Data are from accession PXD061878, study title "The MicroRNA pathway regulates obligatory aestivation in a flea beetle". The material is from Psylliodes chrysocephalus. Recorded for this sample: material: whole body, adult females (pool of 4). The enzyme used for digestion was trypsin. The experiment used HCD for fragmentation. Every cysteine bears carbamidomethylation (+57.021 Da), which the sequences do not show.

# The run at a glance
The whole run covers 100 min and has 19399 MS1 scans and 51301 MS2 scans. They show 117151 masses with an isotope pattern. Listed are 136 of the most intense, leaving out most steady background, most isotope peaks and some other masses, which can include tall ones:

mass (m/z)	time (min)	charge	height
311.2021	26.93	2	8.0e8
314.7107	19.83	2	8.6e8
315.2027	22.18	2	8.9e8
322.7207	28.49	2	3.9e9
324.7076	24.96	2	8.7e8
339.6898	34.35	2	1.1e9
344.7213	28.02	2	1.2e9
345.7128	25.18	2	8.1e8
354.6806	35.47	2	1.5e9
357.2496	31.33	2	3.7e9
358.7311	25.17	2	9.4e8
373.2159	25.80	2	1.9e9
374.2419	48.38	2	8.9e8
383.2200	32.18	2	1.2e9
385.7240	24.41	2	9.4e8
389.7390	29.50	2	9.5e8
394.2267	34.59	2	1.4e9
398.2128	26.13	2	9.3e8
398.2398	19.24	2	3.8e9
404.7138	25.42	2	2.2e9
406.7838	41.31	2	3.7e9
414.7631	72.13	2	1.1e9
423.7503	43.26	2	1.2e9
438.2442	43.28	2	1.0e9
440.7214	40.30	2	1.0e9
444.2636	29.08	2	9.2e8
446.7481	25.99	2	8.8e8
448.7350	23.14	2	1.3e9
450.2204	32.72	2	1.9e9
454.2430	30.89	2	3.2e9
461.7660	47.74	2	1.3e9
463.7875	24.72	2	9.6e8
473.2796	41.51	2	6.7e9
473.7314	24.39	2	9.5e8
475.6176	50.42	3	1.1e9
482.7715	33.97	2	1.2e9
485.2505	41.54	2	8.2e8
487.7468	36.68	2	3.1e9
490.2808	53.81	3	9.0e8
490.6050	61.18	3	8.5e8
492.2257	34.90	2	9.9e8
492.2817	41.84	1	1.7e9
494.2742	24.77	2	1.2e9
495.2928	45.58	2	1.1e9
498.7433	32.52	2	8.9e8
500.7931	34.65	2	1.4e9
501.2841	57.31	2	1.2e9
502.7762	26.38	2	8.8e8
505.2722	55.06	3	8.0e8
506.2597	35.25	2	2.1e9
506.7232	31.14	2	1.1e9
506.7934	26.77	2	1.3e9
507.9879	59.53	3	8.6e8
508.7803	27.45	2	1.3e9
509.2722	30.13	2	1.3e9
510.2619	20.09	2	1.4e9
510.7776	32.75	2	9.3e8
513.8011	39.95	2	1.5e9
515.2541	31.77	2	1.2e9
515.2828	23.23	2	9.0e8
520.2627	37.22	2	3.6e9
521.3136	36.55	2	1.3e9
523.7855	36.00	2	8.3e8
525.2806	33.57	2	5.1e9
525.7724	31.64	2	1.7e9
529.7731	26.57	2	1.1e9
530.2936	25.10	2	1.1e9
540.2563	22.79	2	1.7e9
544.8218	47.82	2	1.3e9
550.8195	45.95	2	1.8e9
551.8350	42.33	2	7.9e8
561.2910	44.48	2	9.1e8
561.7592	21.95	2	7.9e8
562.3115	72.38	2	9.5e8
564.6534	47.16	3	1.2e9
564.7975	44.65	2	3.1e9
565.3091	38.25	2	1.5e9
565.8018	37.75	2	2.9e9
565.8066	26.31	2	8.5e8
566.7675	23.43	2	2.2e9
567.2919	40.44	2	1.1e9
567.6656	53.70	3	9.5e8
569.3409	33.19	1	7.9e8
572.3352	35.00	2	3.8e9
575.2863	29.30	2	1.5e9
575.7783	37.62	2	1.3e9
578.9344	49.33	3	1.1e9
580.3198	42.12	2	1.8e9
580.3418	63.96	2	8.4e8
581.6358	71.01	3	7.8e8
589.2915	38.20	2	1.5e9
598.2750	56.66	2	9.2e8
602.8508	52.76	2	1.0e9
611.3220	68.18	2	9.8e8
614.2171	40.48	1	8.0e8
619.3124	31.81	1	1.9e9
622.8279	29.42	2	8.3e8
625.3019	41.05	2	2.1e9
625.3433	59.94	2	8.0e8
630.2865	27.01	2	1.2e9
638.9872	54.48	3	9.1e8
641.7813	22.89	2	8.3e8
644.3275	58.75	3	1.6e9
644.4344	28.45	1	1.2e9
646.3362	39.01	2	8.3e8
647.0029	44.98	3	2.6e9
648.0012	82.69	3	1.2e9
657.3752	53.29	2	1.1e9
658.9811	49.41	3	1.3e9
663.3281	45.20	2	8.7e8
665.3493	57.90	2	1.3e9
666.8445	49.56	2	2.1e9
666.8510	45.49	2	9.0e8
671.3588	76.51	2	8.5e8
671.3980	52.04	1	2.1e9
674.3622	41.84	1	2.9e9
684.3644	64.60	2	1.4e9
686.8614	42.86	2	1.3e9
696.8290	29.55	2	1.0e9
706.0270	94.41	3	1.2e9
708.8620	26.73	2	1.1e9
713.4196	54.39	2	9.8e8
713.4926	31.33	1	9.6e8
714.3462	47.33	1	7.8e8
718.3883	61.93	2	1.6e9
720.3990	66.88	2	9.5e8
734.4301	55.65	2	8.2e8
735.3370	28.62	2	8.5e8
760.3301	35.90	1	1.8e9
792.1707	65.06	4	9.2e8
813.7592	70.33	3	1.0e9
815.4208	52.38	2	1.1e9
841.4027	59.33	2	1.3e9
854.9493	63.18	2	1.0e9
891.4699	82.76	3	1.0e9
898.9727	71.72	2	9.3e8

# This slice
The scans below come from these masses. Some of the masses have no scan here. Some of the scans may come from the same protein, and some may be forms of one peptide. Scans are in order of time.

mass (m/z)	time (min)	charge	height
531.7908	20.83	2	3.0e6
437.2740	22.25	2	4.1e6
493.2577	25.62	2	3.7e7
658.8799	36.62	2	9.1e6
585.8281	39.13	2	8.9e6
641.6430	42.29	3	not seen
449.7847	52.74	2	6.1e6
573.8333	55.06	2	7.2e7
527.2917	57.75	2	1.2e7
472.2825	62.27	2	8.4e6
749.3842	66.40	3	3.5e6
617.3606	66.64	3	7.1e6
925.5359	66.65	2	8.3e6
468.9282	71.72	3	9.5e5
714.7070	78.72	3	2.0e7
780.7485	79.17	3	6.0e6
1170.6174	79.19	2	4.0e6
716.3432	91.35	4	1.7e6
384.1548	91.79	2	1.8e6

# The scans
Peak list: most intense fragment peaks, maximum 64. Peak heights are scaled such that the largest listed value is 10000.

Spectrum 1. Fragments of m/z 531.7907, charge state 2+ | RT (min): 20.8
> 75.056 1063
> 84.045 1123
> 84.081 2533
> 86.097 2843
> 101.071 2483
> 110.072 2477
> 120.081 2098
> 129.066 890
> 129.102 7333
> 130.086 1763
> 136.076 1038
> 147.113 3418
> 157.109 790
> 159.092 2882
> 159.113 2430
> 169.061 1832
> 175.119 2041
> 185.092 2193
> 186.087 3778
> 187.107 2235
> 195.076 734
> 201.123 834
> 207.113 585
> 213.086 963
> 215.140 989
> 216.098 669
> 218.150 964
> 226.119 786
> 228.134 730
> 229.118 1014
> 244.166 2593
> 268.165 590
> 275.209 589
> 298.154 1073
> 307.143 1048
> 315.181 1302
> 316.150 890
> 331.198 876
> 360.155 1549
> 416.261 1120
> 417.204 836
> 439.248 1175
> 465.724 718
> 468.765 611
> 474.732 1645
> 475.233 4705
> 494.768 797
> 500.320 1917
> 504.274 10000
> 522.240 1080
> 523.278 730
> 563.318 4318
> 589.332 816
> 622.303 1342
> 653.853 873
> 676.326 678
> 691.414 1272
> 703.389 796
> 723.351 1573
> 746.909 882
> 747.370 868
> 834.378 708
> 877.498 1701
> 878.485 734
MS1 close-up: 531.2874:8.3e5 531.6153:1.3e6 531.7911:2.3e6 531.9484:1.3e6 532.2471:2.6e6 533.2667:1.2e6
Matched peaks:
- y1, 147.11
- y2, 218.15
- y5, 563.32
- y6, 691.41
- y7, 877.50
- y7^2, 439.25
- b2, 186.09
- y1-H2O, 129.10
- y1-NH3, 130.09
- y2-NH3, 201.12
- y8-NH3^2, 494.77
- b2-NH3, 169.06
- p-NH3^2, 523.28
- immonium Q-NH3, 84.05
- immonium K-NH3, 84.08
- immonium Q, 101.07
- immonium F, 120.08
- immonium W, 159.09
Sequence: GQWKPFTAK
Match confidence: 99%
Source protein: Dolichyl-diphosphooligosaccharide--protein glycosyltransferase 48 kDa subunit (PSYICH_LOCUS12072, A0A9P0D243)

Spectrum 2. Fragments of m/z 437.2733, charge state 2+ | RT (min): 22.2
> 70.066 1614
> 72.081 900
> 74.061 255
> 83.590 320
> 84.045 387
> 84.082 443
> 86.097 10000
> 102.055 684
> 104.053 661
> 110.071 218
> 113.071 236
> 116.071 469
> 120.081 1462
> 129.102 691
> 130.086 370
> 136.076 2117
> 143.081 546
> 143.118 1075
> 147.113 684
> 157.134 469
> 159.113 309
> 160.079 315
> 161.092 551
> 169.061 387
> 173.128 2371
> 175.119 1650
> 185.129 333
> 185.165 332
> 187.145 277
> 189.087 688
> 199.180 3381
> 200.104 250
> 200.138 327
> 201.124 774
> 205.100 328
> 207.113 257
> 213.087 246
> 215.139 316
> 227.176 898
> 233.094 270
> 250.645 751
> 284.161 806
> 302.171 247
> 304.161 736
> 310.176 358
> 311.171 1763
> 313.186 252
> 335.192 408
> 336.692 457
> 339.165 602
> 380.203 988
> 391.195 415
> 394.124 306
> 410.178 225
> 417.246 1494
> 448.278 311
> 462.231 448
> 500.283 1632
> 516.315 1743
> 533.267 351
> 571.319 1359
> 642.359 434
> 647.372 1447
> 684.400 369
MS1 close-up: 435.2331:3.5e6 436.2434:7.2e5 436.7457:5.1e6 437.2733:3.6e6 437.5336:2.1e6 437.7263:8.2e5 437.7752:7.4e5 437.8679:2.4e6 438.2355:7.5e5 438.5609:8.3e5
Matched peaks:
- y1, 147.11
- y3, 335.19
- y4, 448.28
- y6, 647.37
- b2, 227.18
- y1-H2O, 129.10
- y1-NH3, 130.09
- a2, 199.18
- LTS-H2O internal, 284.16
- LTS internal, 302.17
- IAQ internal, 313.19
- immonium T, 74.06
- immonium Q-NH3, 84.05
- immonium K-NH3, 84.08
- immonium L/I, 86.10
Sequence: IIAQLTSK
Match confidence: 95%
Source protein: Uncharacterized protein (PSYICH_LOCUS676, A0A9P0CB89)

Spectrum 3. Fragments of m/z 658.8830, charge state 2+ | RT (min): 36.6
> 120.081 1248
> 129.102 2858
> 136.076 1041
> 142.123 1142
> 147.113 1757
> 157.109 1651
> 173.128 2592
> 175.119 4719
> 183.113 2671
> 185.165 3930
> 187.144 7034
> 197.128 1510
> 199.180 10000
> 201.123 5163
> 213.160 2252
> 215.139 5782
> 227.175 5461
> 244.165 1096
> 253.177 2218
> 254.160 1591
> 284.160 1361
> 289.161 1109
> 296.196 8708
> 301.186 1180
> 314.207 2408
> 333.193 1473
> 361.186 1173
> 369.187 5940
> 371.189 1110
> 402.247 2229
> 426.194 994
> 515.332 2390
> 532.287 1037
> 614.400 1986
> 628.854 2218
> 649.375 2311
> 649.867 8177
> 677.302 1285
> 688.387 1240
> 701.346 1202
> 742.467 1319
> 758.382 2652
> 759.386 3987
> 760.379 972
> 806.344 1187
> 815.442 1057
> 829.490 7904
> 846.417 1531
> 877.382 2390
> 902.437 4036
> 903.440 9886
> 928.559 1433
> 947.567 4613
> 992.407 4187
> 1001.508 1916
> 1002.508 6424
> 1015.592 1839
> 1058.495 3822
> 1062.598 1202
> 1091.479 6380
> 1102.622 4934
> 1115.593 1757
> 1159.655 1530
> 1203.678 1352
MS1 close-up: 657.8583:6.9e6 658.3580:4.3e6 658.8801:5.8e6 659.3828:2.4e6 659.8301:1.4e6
Matched peaks:
- y1, 175.12
- y2, 289.16
- y3, 402.25
- y4, 515.33
- y5, 614.40
- y7, 829.49
- y8, 928.56
- y9, 1015.59
- y10, 1102.62
- y11, 1203.68
- b2, 215.14
- y1-H2O, 157.11
- b2-H2O, 197.13
- b3-H2O, 284.16
- b4-H2O, 371.19
- a2, 187.14
Sequence: ITSSVSQVILNR
Match confidence: 99%
Source protein: Uncharacterized protein (PSYICH_LOCUS676, A0A9P0CB89)
Likely also present: VTIVGSPEAQWK (2+, m/z 657.86): y1 147.11, b2 201.12, b3 314.21, y2 333.19, y4 532.29, y6 758.38, y8 902.44, y9 1001.51

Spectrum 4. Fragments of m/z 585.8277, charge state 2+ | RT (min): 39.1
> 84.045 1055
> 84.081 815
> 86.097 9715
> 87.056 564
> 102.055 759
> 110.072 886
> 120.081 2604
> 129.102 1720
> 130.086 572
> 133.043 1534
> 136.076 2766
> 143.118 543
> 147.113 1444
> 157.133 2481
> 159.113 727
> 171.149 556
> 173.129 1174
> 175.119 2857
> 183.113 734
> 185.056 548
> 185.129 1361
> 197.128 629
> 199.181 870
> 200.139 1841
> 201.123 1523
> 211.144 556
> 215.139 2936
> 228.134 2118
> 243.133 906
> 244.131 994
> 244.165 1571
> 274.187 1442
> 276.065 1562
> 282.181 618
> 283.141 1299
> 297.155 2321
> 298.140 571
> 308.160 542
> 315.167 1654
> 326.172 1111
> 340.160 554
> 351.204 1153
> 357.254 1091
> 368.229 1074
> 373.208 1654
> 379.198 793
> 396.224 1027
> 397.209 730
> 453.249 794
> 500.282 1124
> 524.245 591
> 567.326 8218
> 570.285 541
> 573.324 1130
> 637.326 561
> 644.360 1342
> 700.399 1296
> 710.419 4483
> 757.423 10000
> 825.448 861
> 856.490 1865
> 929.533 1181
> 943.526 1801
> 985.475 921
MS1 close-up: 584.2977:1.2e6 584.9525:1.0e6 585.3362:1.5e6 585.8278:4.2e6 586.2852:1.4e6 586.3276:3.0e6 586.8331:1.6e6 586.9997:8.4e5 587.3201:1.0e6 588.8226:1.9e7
Matched peaks:
- y1, 175.12
- y2, 274.19
- y6, 700.40
- y7, 757.42
- y8, 856.49
- y9, 943.53
- b3, 228.13
- b4, 315.17
- y5-NH3, 570.29
- b4-H2O, 297.16
- b5-H2O, 396.22
- b6-H2O, 453.25
- a2, 87.06
- a3, 200.14
- SVG internal, 244.13
- immonium E-H2O, 84.05
- immonium L/I, 86.10
- immonium E, 102.06
Sequence: GGLSVGIPSEVR
Match confidence: 98%
Source protein: Uncharacterized protein (PSYICH_LOCUS676, A0A9P0CB89)

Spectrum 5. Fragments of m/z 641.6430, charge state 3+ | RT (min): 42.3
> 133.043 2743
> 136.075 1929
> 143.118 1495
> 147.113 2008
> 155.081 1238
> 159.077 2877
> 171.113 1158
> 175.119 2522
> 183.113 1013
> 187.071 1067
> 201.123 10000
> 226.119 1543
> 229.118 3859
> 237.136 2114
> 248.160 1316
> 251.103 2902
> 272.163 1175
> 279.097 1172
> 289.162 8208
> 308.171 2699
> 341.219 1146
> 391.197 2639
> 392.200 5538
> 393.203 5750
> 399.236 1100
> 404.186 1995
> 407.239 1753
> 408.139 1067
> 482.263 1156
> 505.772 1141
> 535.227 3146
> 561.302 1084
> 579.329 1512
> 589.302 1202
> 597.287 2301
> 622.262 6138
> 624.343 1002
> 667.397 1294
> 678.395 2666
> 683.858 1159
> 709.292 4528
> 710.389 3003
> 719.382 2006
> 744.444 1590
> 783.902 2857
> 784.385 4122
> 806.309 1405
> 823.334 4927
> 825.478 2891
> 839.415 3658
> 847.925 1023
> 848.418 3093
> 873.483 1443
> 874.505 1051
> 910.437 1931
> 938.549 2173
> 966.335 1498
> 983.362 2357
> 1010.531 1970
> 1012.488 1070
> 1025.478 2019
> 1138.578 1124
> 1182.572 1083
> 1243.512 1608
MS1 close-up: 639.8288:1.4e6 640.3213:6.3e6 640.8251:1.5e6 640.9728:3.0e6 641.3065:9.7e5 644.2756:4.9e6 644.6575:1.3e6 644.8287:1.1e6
Matched peaks:
- y1, 175.12
- y2, 289.16
- y3, 404.19
- y4, 535.23
- y5, 622.26
- y6, 709.29
- y7, 823.33
- y8, 983.36
- y10, 1243.51
- y16^2, 910.44
- b2, 159.08
- b3, 272.16
- b6, 579.33
- b7, 678.40
- b9, 938.55
- y7-NH3, 806.31
- y8-NH3, 966.34
- AVH internal, 308.17
- GIAV internal, 341.22
- AVHV internal, 407.24
- immonium C(cam), 133.04
Sequence: TGIAVHVFLCNSSMDNR at M+2
Match confidence: 99%
Source protein: Homogentisate 1,2-dioxygenase (PSYICH_LOCUS9825, A0A9P0D0Z8)

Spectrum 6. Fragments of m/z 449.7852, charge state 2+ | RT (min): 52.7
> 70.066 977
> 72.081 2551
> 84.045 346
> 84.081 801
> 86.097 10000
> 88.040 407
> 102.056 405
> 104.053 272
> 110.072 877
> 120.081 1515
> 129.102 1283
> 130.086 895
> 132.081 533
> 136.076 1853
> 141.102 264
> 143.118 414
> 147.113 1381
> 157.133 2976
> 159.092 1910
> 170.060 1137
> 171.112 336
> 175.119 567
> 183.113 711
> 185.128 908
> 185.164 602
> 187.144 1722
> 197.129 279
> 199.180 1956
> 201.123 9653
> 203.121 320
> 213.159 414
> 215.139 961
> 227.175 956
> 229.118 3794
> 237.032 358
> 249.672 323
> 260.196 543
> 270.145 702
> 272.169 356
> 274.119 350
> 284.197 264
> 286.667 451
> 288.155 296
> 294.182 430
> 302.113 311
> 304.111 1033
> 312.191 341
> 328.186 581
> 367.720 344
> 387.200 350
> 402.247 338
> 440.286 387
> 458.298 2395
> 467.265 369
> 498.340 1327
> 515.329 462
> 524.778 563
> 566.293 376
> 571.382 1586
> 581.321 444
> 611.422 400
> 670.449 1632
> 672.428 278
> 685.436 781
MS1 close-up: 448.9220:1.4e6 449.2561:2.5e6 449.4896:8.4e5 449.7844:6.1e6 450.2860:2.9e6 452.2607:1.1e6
Matched peaks:
- y1, 147.11
- y2, 260.20
- y4, 458.30
- y5, 571.38
- y6, 670.45
- b2, 229.12
- b3, 328.19
- y1-H2O, 129.10
- y1-NH3, 130.09
- y4-H2O, 440.29
- a1, 88.04
- a2, 201.12
- LV-CO internal, 185.16
- TI-CO internal, 187.14
- TI-H2O internal, 197.13
- LV internal, 213.16
- TI internal, 215.14
- LPT-H2O internal, 294.18
- LPT internal, 312.19
- immonium P, 70.07
- immonium V, 72.08
- immonium K-NH3, 84.08
- immonium L/I, 86.10
Sequence: DLVLPTIK
Match confidence: 99%
Source protein: Uncharacterized protein (PSYICH_LOCUS676, A0A9P0CB89)

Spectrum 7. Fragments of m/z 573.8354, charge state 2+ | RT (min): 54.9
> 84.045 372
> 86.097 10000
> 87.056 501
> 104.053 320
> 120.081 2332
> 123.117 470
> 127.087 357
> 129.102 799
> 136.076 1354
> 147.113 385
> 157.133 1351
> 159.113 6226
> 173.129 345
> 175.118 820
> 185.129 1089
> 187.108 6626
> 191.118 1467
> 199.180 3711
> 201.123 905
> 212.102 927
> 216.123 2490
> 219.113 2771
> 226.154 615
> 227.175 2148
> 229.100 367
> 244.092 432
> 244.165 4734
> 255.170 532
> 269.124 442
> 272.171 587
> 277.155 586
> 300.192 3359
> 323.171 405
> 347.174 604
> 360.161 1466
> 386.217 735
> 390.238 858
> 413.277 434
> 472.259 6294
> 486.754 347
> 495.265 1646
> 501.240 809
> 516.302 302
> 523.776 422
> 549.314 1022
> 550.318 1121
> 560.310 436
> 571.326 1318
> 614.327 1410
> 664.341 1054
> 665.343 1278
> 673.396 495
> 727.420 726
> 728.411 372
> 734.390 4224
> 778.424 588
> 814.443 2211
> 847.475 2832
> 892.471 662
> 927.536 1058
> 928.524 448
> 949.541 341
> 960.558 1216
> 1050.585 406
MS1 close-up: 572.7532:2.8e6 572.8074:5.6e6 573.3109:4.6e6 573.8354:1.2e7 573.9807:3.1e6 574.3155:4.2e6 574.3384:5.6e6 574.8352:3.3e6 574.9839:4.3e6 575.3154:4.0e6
Matched peaks:
- y1, 147.11
- y2, 244.17
- y4, 472.26
- y5, 571.33
- y6, 734.39
- y7, 847.48
- y8, 960.56
- b2, 187.11
- b3, 300.19
- b4, 413.28
- y1-H2O, 129.10
- y2-H2O, 226.15
- a2, 159.11
- II-CO internal, 199.18
- II internal, 227.18
- PM internal, 229.10
- IY internal, 277.16
- IIY internal, 390.24
- immonium L/I, 86.10
- immonium M, 104.05
- immonium Y, 136.08
Sequence: SVIIYVPMPK
Match confidence: 99%
Source protein: 40S ribosomal protein S7 (PSYICH_LOCUS10827, A0A9P0D264)

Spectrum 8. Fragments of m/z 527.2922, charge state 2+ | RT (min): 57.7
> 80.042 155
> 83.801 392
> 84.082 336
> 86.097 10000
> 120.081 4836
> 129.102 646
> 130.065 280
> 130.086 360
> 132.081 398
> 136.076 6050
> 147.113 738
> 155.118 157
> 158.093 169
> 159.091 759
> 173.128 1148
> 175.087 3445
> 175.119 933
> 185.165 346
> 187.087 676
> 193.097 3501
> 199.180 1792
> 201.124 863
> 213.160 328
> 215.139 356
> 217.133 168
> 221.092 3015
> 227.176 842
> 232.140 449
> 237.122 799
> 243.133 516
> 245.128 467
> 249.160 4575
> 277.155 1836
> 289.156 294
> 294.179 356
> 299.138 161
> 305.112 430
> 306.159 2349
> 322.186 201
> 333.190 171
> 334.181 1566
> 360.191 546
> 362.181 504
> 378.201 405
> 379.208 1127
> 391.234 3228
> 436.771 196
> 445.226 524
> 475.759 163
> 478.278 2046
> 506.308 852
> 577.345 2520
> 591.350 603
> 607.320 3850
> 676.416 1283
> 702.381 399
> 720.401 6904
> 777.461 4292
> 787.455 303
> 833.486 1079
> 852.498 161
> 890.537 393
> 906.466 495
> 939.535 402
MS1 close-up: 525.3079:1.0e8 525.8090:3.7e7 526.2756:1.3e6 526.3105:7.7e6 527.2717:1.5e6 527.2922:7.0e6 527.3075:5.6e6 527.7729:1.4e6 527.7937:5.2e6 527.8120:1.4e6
Matched peaks:
- y1, 175.12
- y2, 232.14
- y3, 379.21
- y4, 478.28
- y5, 607.32
- y6, 720.40
- y7, 833.49
- b2, 221.09
- y1-NH3, 158.09
- y3-NH3, 362.18
- a2, 193.10
- IL-CO internal, 199.18
- LE-CO internal, 215.14
- IL internal, 227.18
- LE internal, 243.13
- immonium L/I, 86.10
- immonium F, 120.08
- immonium Y, 136.08
Sequence: GYILEVFGR
Match confidence: 99%
Source protein: Homogentisate 1,2-dioxygenase (PSYICH_LOCUS9825, A0A9P0D0Z8)
Likely also present: YLTVAAIFR (2+, m/z 527.31): b2 277.16, y2 322.19, b3 378.20, y4 506.31, y5 577.35, y6 676.42, y7 777.46

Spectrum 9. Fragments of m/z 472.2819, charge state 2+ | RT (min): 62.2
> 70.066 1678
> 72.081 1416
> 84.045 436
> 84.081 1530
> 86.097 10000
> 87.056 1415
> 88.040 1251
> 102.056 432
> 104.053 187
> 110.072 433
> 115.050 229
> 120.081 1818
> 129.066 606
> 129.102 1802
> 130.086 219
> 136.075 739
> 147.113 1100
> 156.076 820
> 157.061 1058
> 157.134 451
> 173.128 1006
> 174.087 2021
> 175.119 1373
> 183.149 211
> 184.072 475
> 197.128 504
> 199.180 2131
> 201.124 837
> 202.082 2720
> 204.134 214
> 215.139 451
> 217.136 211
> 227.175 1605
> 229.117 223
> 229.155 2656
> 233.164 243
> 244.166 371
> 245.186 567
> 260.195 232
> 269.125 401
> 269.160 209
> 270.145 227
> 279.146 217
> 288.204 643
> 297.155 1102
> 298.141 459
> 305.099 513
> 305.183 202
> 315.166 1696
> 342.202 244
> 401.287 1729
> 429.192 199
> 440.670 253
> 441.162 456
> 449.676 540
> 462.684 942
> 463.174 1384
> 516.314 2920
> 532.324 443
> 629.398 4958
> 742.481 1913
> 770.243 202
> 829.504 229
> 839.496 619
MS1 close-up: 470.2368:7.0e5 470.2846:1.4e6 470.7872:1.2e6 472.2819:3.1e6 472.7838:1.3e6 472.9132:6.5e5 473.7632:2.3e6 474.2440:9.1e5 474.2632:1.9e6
Matched peaks:
- y1, 175.12
- y2, 288.20
- y3, 401.29
- y4, 516.31
- y5, 629.40
- y6, 742.48
- b2, 202.08
- b3, 315.17
- b2-H2O, 184.07
- b3-H2O, 297.16
- b3-NH3, 298.14
- a1, 87.06
- a2, 174.09
- SL-CO internal, 173.13
- LL-CO internal, 199.18
- SL internal, 201.12
- LL internal, 227.18
- LD internal, 229.12
- LLD internal, 342.20
- immonium L/I, 86.10
- immonium D, 88.04
Sequence: NSLLDILR
Match confidence: 99%
Source protein: C-type lectin domain-containing protein (PSYICH_LOCUS13386, A0A9P0GJR0)

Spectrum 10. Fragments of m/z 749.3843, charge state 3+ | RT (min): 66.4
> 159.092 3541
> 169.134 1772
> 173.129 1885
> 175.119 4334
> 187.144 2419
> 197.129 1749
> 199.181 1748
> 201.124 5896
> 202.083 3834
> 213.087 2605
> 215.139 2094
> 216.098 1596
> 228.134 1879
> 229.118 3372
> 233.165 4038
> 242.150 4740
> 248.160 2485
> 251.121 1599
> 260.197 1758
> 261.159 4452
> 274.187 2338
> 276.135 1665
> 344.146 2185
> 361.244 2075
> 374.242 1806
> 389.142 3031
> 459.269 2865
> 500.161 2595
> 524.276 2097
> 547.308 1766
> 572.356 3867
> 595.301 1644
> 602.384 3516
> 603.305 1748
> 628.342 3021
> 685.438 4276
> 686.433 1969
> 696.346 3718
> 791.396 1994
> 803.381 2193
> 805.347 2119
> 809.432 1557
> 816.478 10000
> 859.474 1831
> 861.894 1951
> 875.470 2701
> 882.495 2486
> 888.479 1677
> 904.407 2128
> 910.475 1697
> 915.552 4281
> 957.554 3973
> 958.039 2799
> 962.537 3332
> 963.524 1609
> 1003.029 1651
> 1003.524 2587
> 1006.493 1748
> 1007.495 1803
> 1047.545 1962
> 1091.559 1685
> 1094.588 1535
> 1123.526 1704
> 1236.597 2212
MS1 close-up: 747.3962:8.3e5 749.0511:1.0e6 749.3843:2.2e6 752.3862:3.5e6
Matched peaks:
- y1, 175.12
- y2, 274.19
- y4, 459.27
- y5, 572.36
- y6, 685.44
- y7, 816.48
- y8, 915.55
- b3, 276.14
- LGA internal, 242.15
Sequence: FGAASLGADNPDSQVMLINAVR
Match confidence: 90%
Source protein: Talin-2 (PSYICH_LOCUS14856, A0A9P0D632)

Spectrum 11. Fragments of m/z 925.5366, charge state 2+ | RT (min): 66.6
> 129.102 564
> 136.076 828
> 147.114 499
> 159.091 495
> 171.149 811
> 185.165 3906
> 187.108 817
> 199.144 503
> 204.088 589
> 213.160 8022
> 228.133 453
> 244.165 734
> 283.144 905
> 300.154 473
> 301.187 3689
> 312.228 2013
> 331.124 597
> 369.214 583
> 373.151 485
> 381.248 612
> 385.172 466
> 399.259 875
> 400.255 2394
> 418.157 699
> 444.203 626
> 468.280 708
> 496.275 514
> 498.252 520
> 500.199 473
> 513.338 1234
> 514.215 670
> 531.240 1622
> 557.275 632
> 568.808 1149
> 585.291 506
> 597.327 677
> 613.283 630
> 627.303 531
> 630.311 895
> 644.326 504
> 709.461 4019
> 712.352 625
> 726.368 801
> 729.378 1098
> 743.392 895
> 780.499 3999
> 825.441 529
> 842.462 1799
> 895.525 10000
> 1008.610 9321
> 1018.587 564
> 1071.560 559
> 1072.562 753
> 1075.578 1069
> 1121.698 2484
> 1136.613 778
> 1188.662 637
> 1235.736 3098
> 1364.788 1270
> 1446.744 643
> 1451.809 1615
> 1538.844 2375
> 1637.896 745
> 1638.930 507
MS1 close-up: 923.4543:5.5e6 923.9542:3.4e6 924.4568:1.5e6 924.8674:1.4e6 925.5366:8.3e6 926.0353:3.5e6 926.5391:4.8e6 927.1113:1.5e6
Matched peaks:
- y1, 147.11
- y2, 244.17
- y3, 301.19
- y4, 400.26
- y5, 513.34
- y7, 709.46
- y8, 780.50
- y9, 895.53
- y10, 1008.61
- y11, 1121.70
- y12, 1235.74
- y13, 1364.79
- y14, 1451.81
- y15, 1538.84
- b2, 213.16
- b3, 312.23
- b4, 399.26
- b7, 729.38
- b8, 842.46
- y1-H2O, 129.10
- b4-H2O, 381.25
- b5-H2O, 468.28
- b6-H2O, 597.33
- b7-NH3, 712.35
- b8-NH3, 825.44
- a2, 185.17
- VV-CO internal, 171.15
- VS internal, 187.11
- VV internal, 199.14
- NL internal, 228.13
- IDA internal, 300.15
- SEN internal, 331.12
- SSEN internal, 418.16
Sequence: LVVSSENLIDAPVIVGPK
Match confidence: 99%
Source protein: Dolichyl-diphosphooligosaccharide--protein glycosyltransferase 48 kDa subunit (PSYICH_LOCUS12072, A0A9P0D243)

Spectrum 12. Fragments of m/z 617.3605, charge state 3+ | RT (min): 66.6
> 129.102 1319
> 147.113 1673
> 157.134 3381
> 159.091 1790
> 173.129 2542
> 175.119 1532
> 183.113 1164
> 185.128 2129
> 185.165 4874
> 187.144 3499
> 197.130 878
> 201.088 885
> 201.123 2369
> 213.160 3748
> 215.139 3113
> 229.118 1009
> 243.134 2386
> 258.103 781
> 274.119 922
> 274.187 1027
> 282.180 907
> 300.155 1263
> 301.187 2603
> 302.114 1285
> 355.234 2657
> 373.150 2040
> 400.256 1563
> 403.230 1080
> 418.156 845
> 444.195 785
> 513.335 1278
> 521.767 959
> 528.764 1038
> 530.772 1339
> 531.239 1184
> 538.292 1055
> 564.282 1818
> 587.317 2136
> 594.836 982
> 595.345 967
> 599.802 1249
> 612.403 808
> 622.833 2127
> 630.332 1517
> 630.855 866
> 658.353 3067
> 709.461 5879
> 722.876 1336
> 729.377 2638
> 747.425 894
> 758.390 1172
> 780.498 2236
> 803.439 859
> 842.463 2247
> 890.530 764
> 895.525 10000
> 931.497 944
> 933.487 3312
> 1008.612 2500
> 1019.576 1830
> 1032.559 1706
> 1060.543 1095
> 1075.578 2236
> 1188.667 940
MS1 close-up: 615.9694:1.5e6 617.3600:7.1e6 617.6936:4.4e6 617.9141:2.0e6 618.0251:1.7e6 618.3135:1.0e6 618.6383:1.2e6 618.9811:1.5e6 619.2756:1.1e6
The same neutral mass as scan 11, at another charge and at about the same time. Recurring here: scan 11's y1, y3, y4, y5, y7, y8, y9 and y10.
Matched peaks:
- y1, 147.11
- y3, 301.19
- y4, 400.26
- y5, 513.34
- y6, 612.40
- y7, 709.46
- y7^2, 355.23
- y8, 780.50
- y9, 895.53
- y10, 1008.61
- b2, 213.16
- b7, 729.38
- b8, 842.46
- y1-H2O, 129.10
- a2, 185.17
- IDA internal, 300.16
- SSEN internal, 418.16
Sequence: LVVSSENLIDAPVIVGPK
Match confidence: 99%
Source protein: Dolichyl-diphosphooligosaccharide--protein glycosyltransferase 48 kDa subunit (PSYICH_LOCUS12072, A0A9P0D243)

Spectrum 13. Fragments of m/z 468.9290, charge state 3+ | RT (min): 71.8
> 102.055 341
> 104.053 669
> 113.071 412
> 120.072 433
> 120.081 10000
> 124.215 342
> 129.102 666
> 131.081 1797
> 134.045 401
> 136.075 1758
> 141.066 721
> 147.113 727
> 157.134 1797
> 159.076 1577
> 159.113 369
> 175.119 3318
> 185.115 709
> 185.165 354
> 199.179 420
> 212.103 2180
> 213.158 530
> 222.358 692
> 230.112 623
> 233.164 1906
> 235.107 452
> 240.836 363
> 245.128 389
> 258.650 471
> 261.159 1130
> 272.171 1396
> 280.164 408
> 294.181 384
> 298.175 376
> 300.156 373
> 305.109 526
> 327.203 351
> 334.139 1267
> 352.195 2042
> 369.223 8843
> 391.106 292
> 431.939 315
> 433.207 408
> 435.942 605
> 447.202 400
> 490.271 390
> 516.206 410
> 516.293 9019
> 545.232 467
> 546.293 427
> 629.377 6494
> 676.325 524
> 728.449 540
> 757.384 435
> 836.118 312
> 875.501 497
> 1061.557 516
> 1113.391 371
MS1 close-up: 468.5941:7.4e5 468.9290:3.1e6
Matched peaks:
- y1, 175.12
- y2, 272.17
- y3, 369.22
- y3^2, 185.12
- y4, 516.29
- y4^2, 258.65
- y5, 629.38
- y6, 728.45
- y7, 875.50
- y9, 1061.56
- b2, 159.08
- b3, 230.11
- b7, 676.33
- y3-NH3, 352.20
- b2-H2O, 141.07
- b3-H2O, 212.10
- b8-H2O, 757.38
- a2, 131.08
- VI-CO internal, 185.17
- VI internal, 213.16
- IF-CO internal, 233.16
- FP internal, 245.13
- IF internal, 261.16
- IAD internal, 300.16
- ADF internal, 334.14
- ADFV internal, 433.21
- immonium F, 120.08
Sequence: GTAIADFVIFPPR at M+1
Match confidence: 99%
Source protein: Homogentisate 1,2-dioxygenase (PSYICH_LOCUS9825, A0A9P0D0Z8)

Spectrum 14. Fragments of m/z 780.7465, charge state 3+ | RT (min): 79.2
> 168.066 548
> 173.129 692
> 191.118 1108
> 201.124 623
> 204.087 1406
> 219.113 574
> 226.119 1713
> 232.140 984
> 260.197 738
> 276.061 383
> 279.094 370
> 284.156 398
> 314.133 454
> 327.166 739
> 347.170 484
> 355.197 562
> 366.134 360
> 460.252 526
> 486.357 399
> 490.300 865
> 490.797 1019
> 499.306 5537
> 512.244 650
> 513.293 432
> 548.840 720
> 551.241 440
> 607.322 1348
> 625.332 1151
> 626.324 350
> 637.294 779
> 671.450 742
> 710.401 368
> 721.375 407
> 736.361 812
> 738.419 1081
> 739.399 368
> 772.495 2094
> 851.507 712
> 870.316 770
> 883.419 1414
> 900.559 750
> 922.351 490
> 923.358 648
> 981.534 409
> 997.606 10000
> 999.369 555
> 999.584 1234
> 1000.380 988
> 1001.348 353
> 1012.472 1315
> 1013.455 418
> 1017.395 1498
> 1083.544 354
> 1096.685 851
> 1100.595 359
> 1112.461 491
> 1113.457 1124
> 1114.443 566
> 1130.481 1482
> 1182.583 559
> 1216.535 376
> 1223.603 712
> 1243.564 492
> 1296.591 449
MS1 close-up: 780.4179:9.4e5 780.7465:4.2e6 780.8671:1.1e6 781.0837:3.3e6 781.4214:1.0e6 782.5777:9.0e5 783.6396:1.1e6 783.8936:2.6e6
Matched peaks:
- y2, 260.20
- y6, 671.45
- y7, 772.50
- y8, 900.56
- y9, 997.61
- y9^2, 499.31
- y10, 1096.69
- y10^2, 548.84
- b2, 219.11
- b9, 1017.40
- b10, 1130.48
- b11, 1243.56
- y9-H2O^2, 490.30
- y9-NH3^2, 490.80
- b10-H2O, 1112.46
- b10-NH3, 1113.46
- a2, 191.12
- PQ internal, 226.12
- PQT internal, 327.17
- PQTGQ internal, 512.24
- PQTGQL internal, 625.33
Sequence: AFYNSDGDFLIVPQTGQLLIK at M+1
Match confidence: 99%
Source protein: Homogentisate 1,2-dioxygenase (PSYICH_LOCUS9825, A0A9P0D0Z8)

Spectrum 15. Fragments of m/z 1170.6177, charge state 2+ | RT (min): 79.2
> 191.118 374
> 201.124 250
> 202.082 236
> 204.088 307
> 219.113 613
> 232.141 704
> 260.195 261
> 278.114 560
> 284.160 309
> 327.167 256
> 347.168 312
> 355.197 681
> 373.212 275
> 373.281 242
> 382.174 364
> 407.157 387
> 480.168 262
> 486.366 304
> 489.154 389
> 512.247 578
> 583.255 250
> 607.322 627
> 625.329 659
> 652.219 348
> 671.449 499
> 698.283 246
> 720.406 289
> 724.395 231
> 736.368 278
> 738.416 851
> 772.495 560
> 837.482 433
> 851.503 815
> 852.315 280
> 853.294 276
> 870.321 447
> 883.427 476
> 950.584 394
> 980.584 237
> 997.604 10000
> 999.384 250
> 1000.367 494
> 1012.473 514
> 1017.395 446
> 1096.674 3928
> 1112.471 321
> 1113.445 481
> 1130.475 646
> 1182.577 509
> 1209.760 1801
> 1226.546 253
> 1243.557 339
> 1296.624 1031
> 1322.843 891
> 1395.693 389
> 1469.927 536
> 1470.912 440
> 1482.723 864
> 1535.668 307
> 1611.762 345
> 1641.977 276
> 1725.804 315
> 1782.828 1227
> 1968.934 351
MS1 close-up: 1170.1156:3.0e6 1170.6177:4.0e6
Matched peaks:
- y2, 260.20
- y3, 373.28
- y4, 486.37
- y6, 671.45
- y7, 772.50
- y9, 997.60
- y10, 1096.67
- y11, 1209.76
- y12, 1322.84
- y13, 1469.93
- y15, 1641.98
- b2, 219.11
- b3, 382.17
- b5, 583.26
- b6, 698.28
- b8, 870.32
- b9, 1017.40
- b10, 1130.48
- b11, 1243.56
- b16, 1725.80
- y9-NH3, 980.58
- b8-H2O, 852.32
- b8-NH3, 853.29
- b9-H2O, 999.38
- b9-NH3, 1000.37
- b10-H2O, 1112.47
- b10-NH3, 1113.45
- b11-NH3, 1226.55
- a2, 191.12
- NS internal, 202.08
- YN internal, 278.11
- PQT internal, 327.17
- PQTGQ internal, 512.25
- PQTGQL internal, 625.33
Sequence: AFYNSDGDFLIVPQTGQLLIK at M+1
Match confidence: 99%
Source protein: Homogentisate 1,2-dioxygenase (PSYICH_LOCUS9825, A0A9P0D0Z8)

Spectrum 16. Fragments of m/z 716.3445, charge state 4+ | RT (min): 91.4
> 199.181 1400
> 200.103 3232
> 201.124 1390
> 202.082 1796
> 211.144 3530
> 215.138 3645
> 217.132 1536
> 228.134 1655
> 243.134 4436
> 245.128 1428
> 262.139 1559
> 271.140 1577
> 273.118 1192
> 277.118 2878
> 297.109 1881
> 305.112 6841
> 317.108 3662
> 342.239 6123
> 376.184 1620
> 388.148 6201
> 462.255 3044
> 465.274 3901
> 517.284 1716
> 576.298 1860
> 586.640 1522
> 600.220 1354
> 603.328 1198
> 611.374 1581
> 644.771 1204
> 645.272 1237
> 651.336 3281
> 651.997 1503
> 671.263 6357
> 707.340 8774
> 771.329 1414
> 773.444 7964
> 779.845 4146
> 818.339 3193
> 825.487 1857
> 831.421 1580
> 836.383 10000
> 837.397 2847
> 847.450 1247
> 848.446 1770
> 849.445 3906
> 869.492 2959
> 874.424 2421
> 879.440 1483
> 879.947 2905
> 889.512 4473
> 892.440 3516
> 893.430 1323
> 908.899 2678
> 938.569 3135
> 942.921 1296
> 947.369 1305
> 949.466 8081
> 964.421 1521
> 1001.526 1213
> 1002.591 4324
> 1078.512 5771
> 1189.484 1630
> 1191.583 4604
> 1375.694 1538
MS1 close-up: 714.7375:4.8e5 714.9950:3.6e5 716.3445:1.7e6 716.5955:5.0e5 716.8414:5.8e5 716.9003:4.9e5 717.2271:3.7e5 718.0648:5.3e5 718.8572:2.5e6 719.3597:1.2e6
Matched peaks:
- y4, 462.26
- y5, 576.30
- y6, 707.34
- y7, 836.38
- y8, 949.47
- y9, 1078.51
- y10, 1191.58
- y12, 1375.69
- b3, 202.08
- b4, 273.12
- b5, 388.15
- b7, 600.22
- b8, 671.26
- b9, 818.34
- b10, 947.37
- b12, 1189.48
- AQA internal, 271.14
- NSD internal, 317.11
Sequence: SGGADPDAFENQVAQALLELEMNSDLK
Match confidence: 99%
Source protein: 40S ribosomal protein S7 (PSYICH_LOCUS10827, A0A9P0D264)

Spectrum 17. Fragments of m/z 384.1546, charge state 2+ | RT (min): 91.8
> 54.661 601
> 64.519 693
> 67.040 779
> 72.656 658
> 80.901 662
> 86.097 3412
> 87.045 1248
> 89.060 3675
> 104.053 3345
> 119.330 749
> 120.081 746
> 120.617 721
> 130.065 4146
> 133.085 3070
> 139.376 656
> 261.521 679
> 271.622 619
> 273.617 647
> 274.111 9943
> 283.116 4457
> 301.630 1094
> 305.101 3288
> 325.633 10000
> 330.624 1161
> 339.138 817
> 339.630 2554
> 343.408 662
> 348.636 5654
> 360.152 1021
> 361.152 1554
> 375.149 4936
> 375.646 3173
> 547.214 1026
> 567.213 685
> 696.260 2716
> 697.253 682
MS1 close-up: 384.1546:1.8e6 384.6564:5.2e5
Matched peaks: none
Sequence: no peptide assigned

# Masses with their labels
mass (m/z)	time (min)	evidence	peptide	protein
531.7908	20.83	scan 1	GQWKPFTAK	Dolichyl-diphosphooligosaccharide--protein glycosyltransferase 48 kDa subunit (A0A9P0D243)
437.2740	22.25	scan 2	IIAQLTSK	Uncharacterized protein (A0A9P0CB89)
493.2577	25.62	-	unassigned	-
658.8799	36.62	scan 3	ITSSVSQVILNR	Uncharacterized protein (A0A9P0CB89)
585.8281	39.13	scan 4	GGLSVGIPSEVR	Uncharacterized protein (A0A9P0CB89)
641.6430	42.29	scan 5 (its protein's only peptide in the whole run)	TGIAVHVFLCNSSMDNR at M+2	Homogentisate 1,2-dioxygenase (A0A9P0D0Z8) (rests on one peptide)
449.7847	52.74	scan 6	DLVLPTIK	Uncharacterized protein (A0A9P0CB89)
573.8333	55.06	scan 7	SVIIYVPMPK	40S ribosomal protein S7 (A0A9P0D264)
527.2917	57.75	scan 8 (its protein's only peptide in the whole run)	GYILEVFGR	Homogentisate 1,2-dioxygenase (A0A9P0D0Z8) (rests on one peptide)
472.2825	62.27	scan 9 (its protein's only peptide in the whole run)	NSLLDILR	C-type lectin domain-containing protein (A0A9P0GJR0) (rests on one peptide)
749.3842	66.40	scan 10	FGAASLGADNPDSQVMLINAVR	Talin-2 (A0A9P0D632)
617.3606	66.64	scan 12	LVVSSENLIDAPVIVGPK	Dolichyl-diphosphooligosaccharide--protein glycosyltransferase 48 kDa subunit (A0A9P0D243)
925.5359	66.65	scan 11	LVVSSENLIDAPVIVGPK	Dolichyl-diphosphooligosaccharide--protein glycosyltransferase 48 kDa subunit (A0A9P0D243)
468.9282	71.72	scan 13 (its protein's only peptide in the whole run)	GTAIADFVIFPPR at M+1	Homogentisate 1,2-dioxygenase (A0A9P0D0Z8) (rests on one peptide)
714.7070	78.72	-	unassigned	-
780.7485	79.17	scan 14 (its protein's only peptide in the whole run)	AFYNSDGDFLIVPQTGQLLIK at M+1	Homogentisate 1,2-dioxygenase (A0A9P0D0Z8) (rests on one peptide)
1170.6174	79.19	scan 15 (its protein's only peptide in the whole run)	AFYNSDGDFLIVPQTGQLLIK at M+1	Homogentisate 1,2-dioxygenase (A0A9P0D0Z8) (rests on one peptide)
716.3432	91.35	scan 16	SGGADPDAFENQVAQALLELEMNSDLK	40S ribosomal protein S7 (A0A9P0D264)
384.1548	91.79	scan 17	unassigned	-

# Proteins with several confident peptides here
- Scans 1, 11 and 12: 2 peptides of Dolichyl-diphosphooligosaccharide--protein glycosyltransferase 48 kDa subunit (PSYICH_LOCUS12072, A0A9P0D243). These scans cover residues 147-164 and 317-325 of its 434 residues.
- Scans 2, 3, 4 and 6: 4 peptides of Uncharacterized protein (PSYICH_LOCUS676, A0A9P0CB89). These scans cover residues 125-136, 153-160, 336-343 and 473-484 of its 572 residues.
- Scans 5, 8, 13, 14 and 15: 4 peptides of Homogentisate 1,2-dioxygenase (PSYICH_LOCUS9825, A0A9P0D0Z8). These scans cover residues 128-165, 197-205 and 306-318 of its 437 residues.
- Scans 7 and 16: 2 peptides of 40S ribosomal protein S7 (PSYICH_LOCUS10827, A0A9P0D264). These scans cover residues 8-34 and 55-64 of its 190 residues.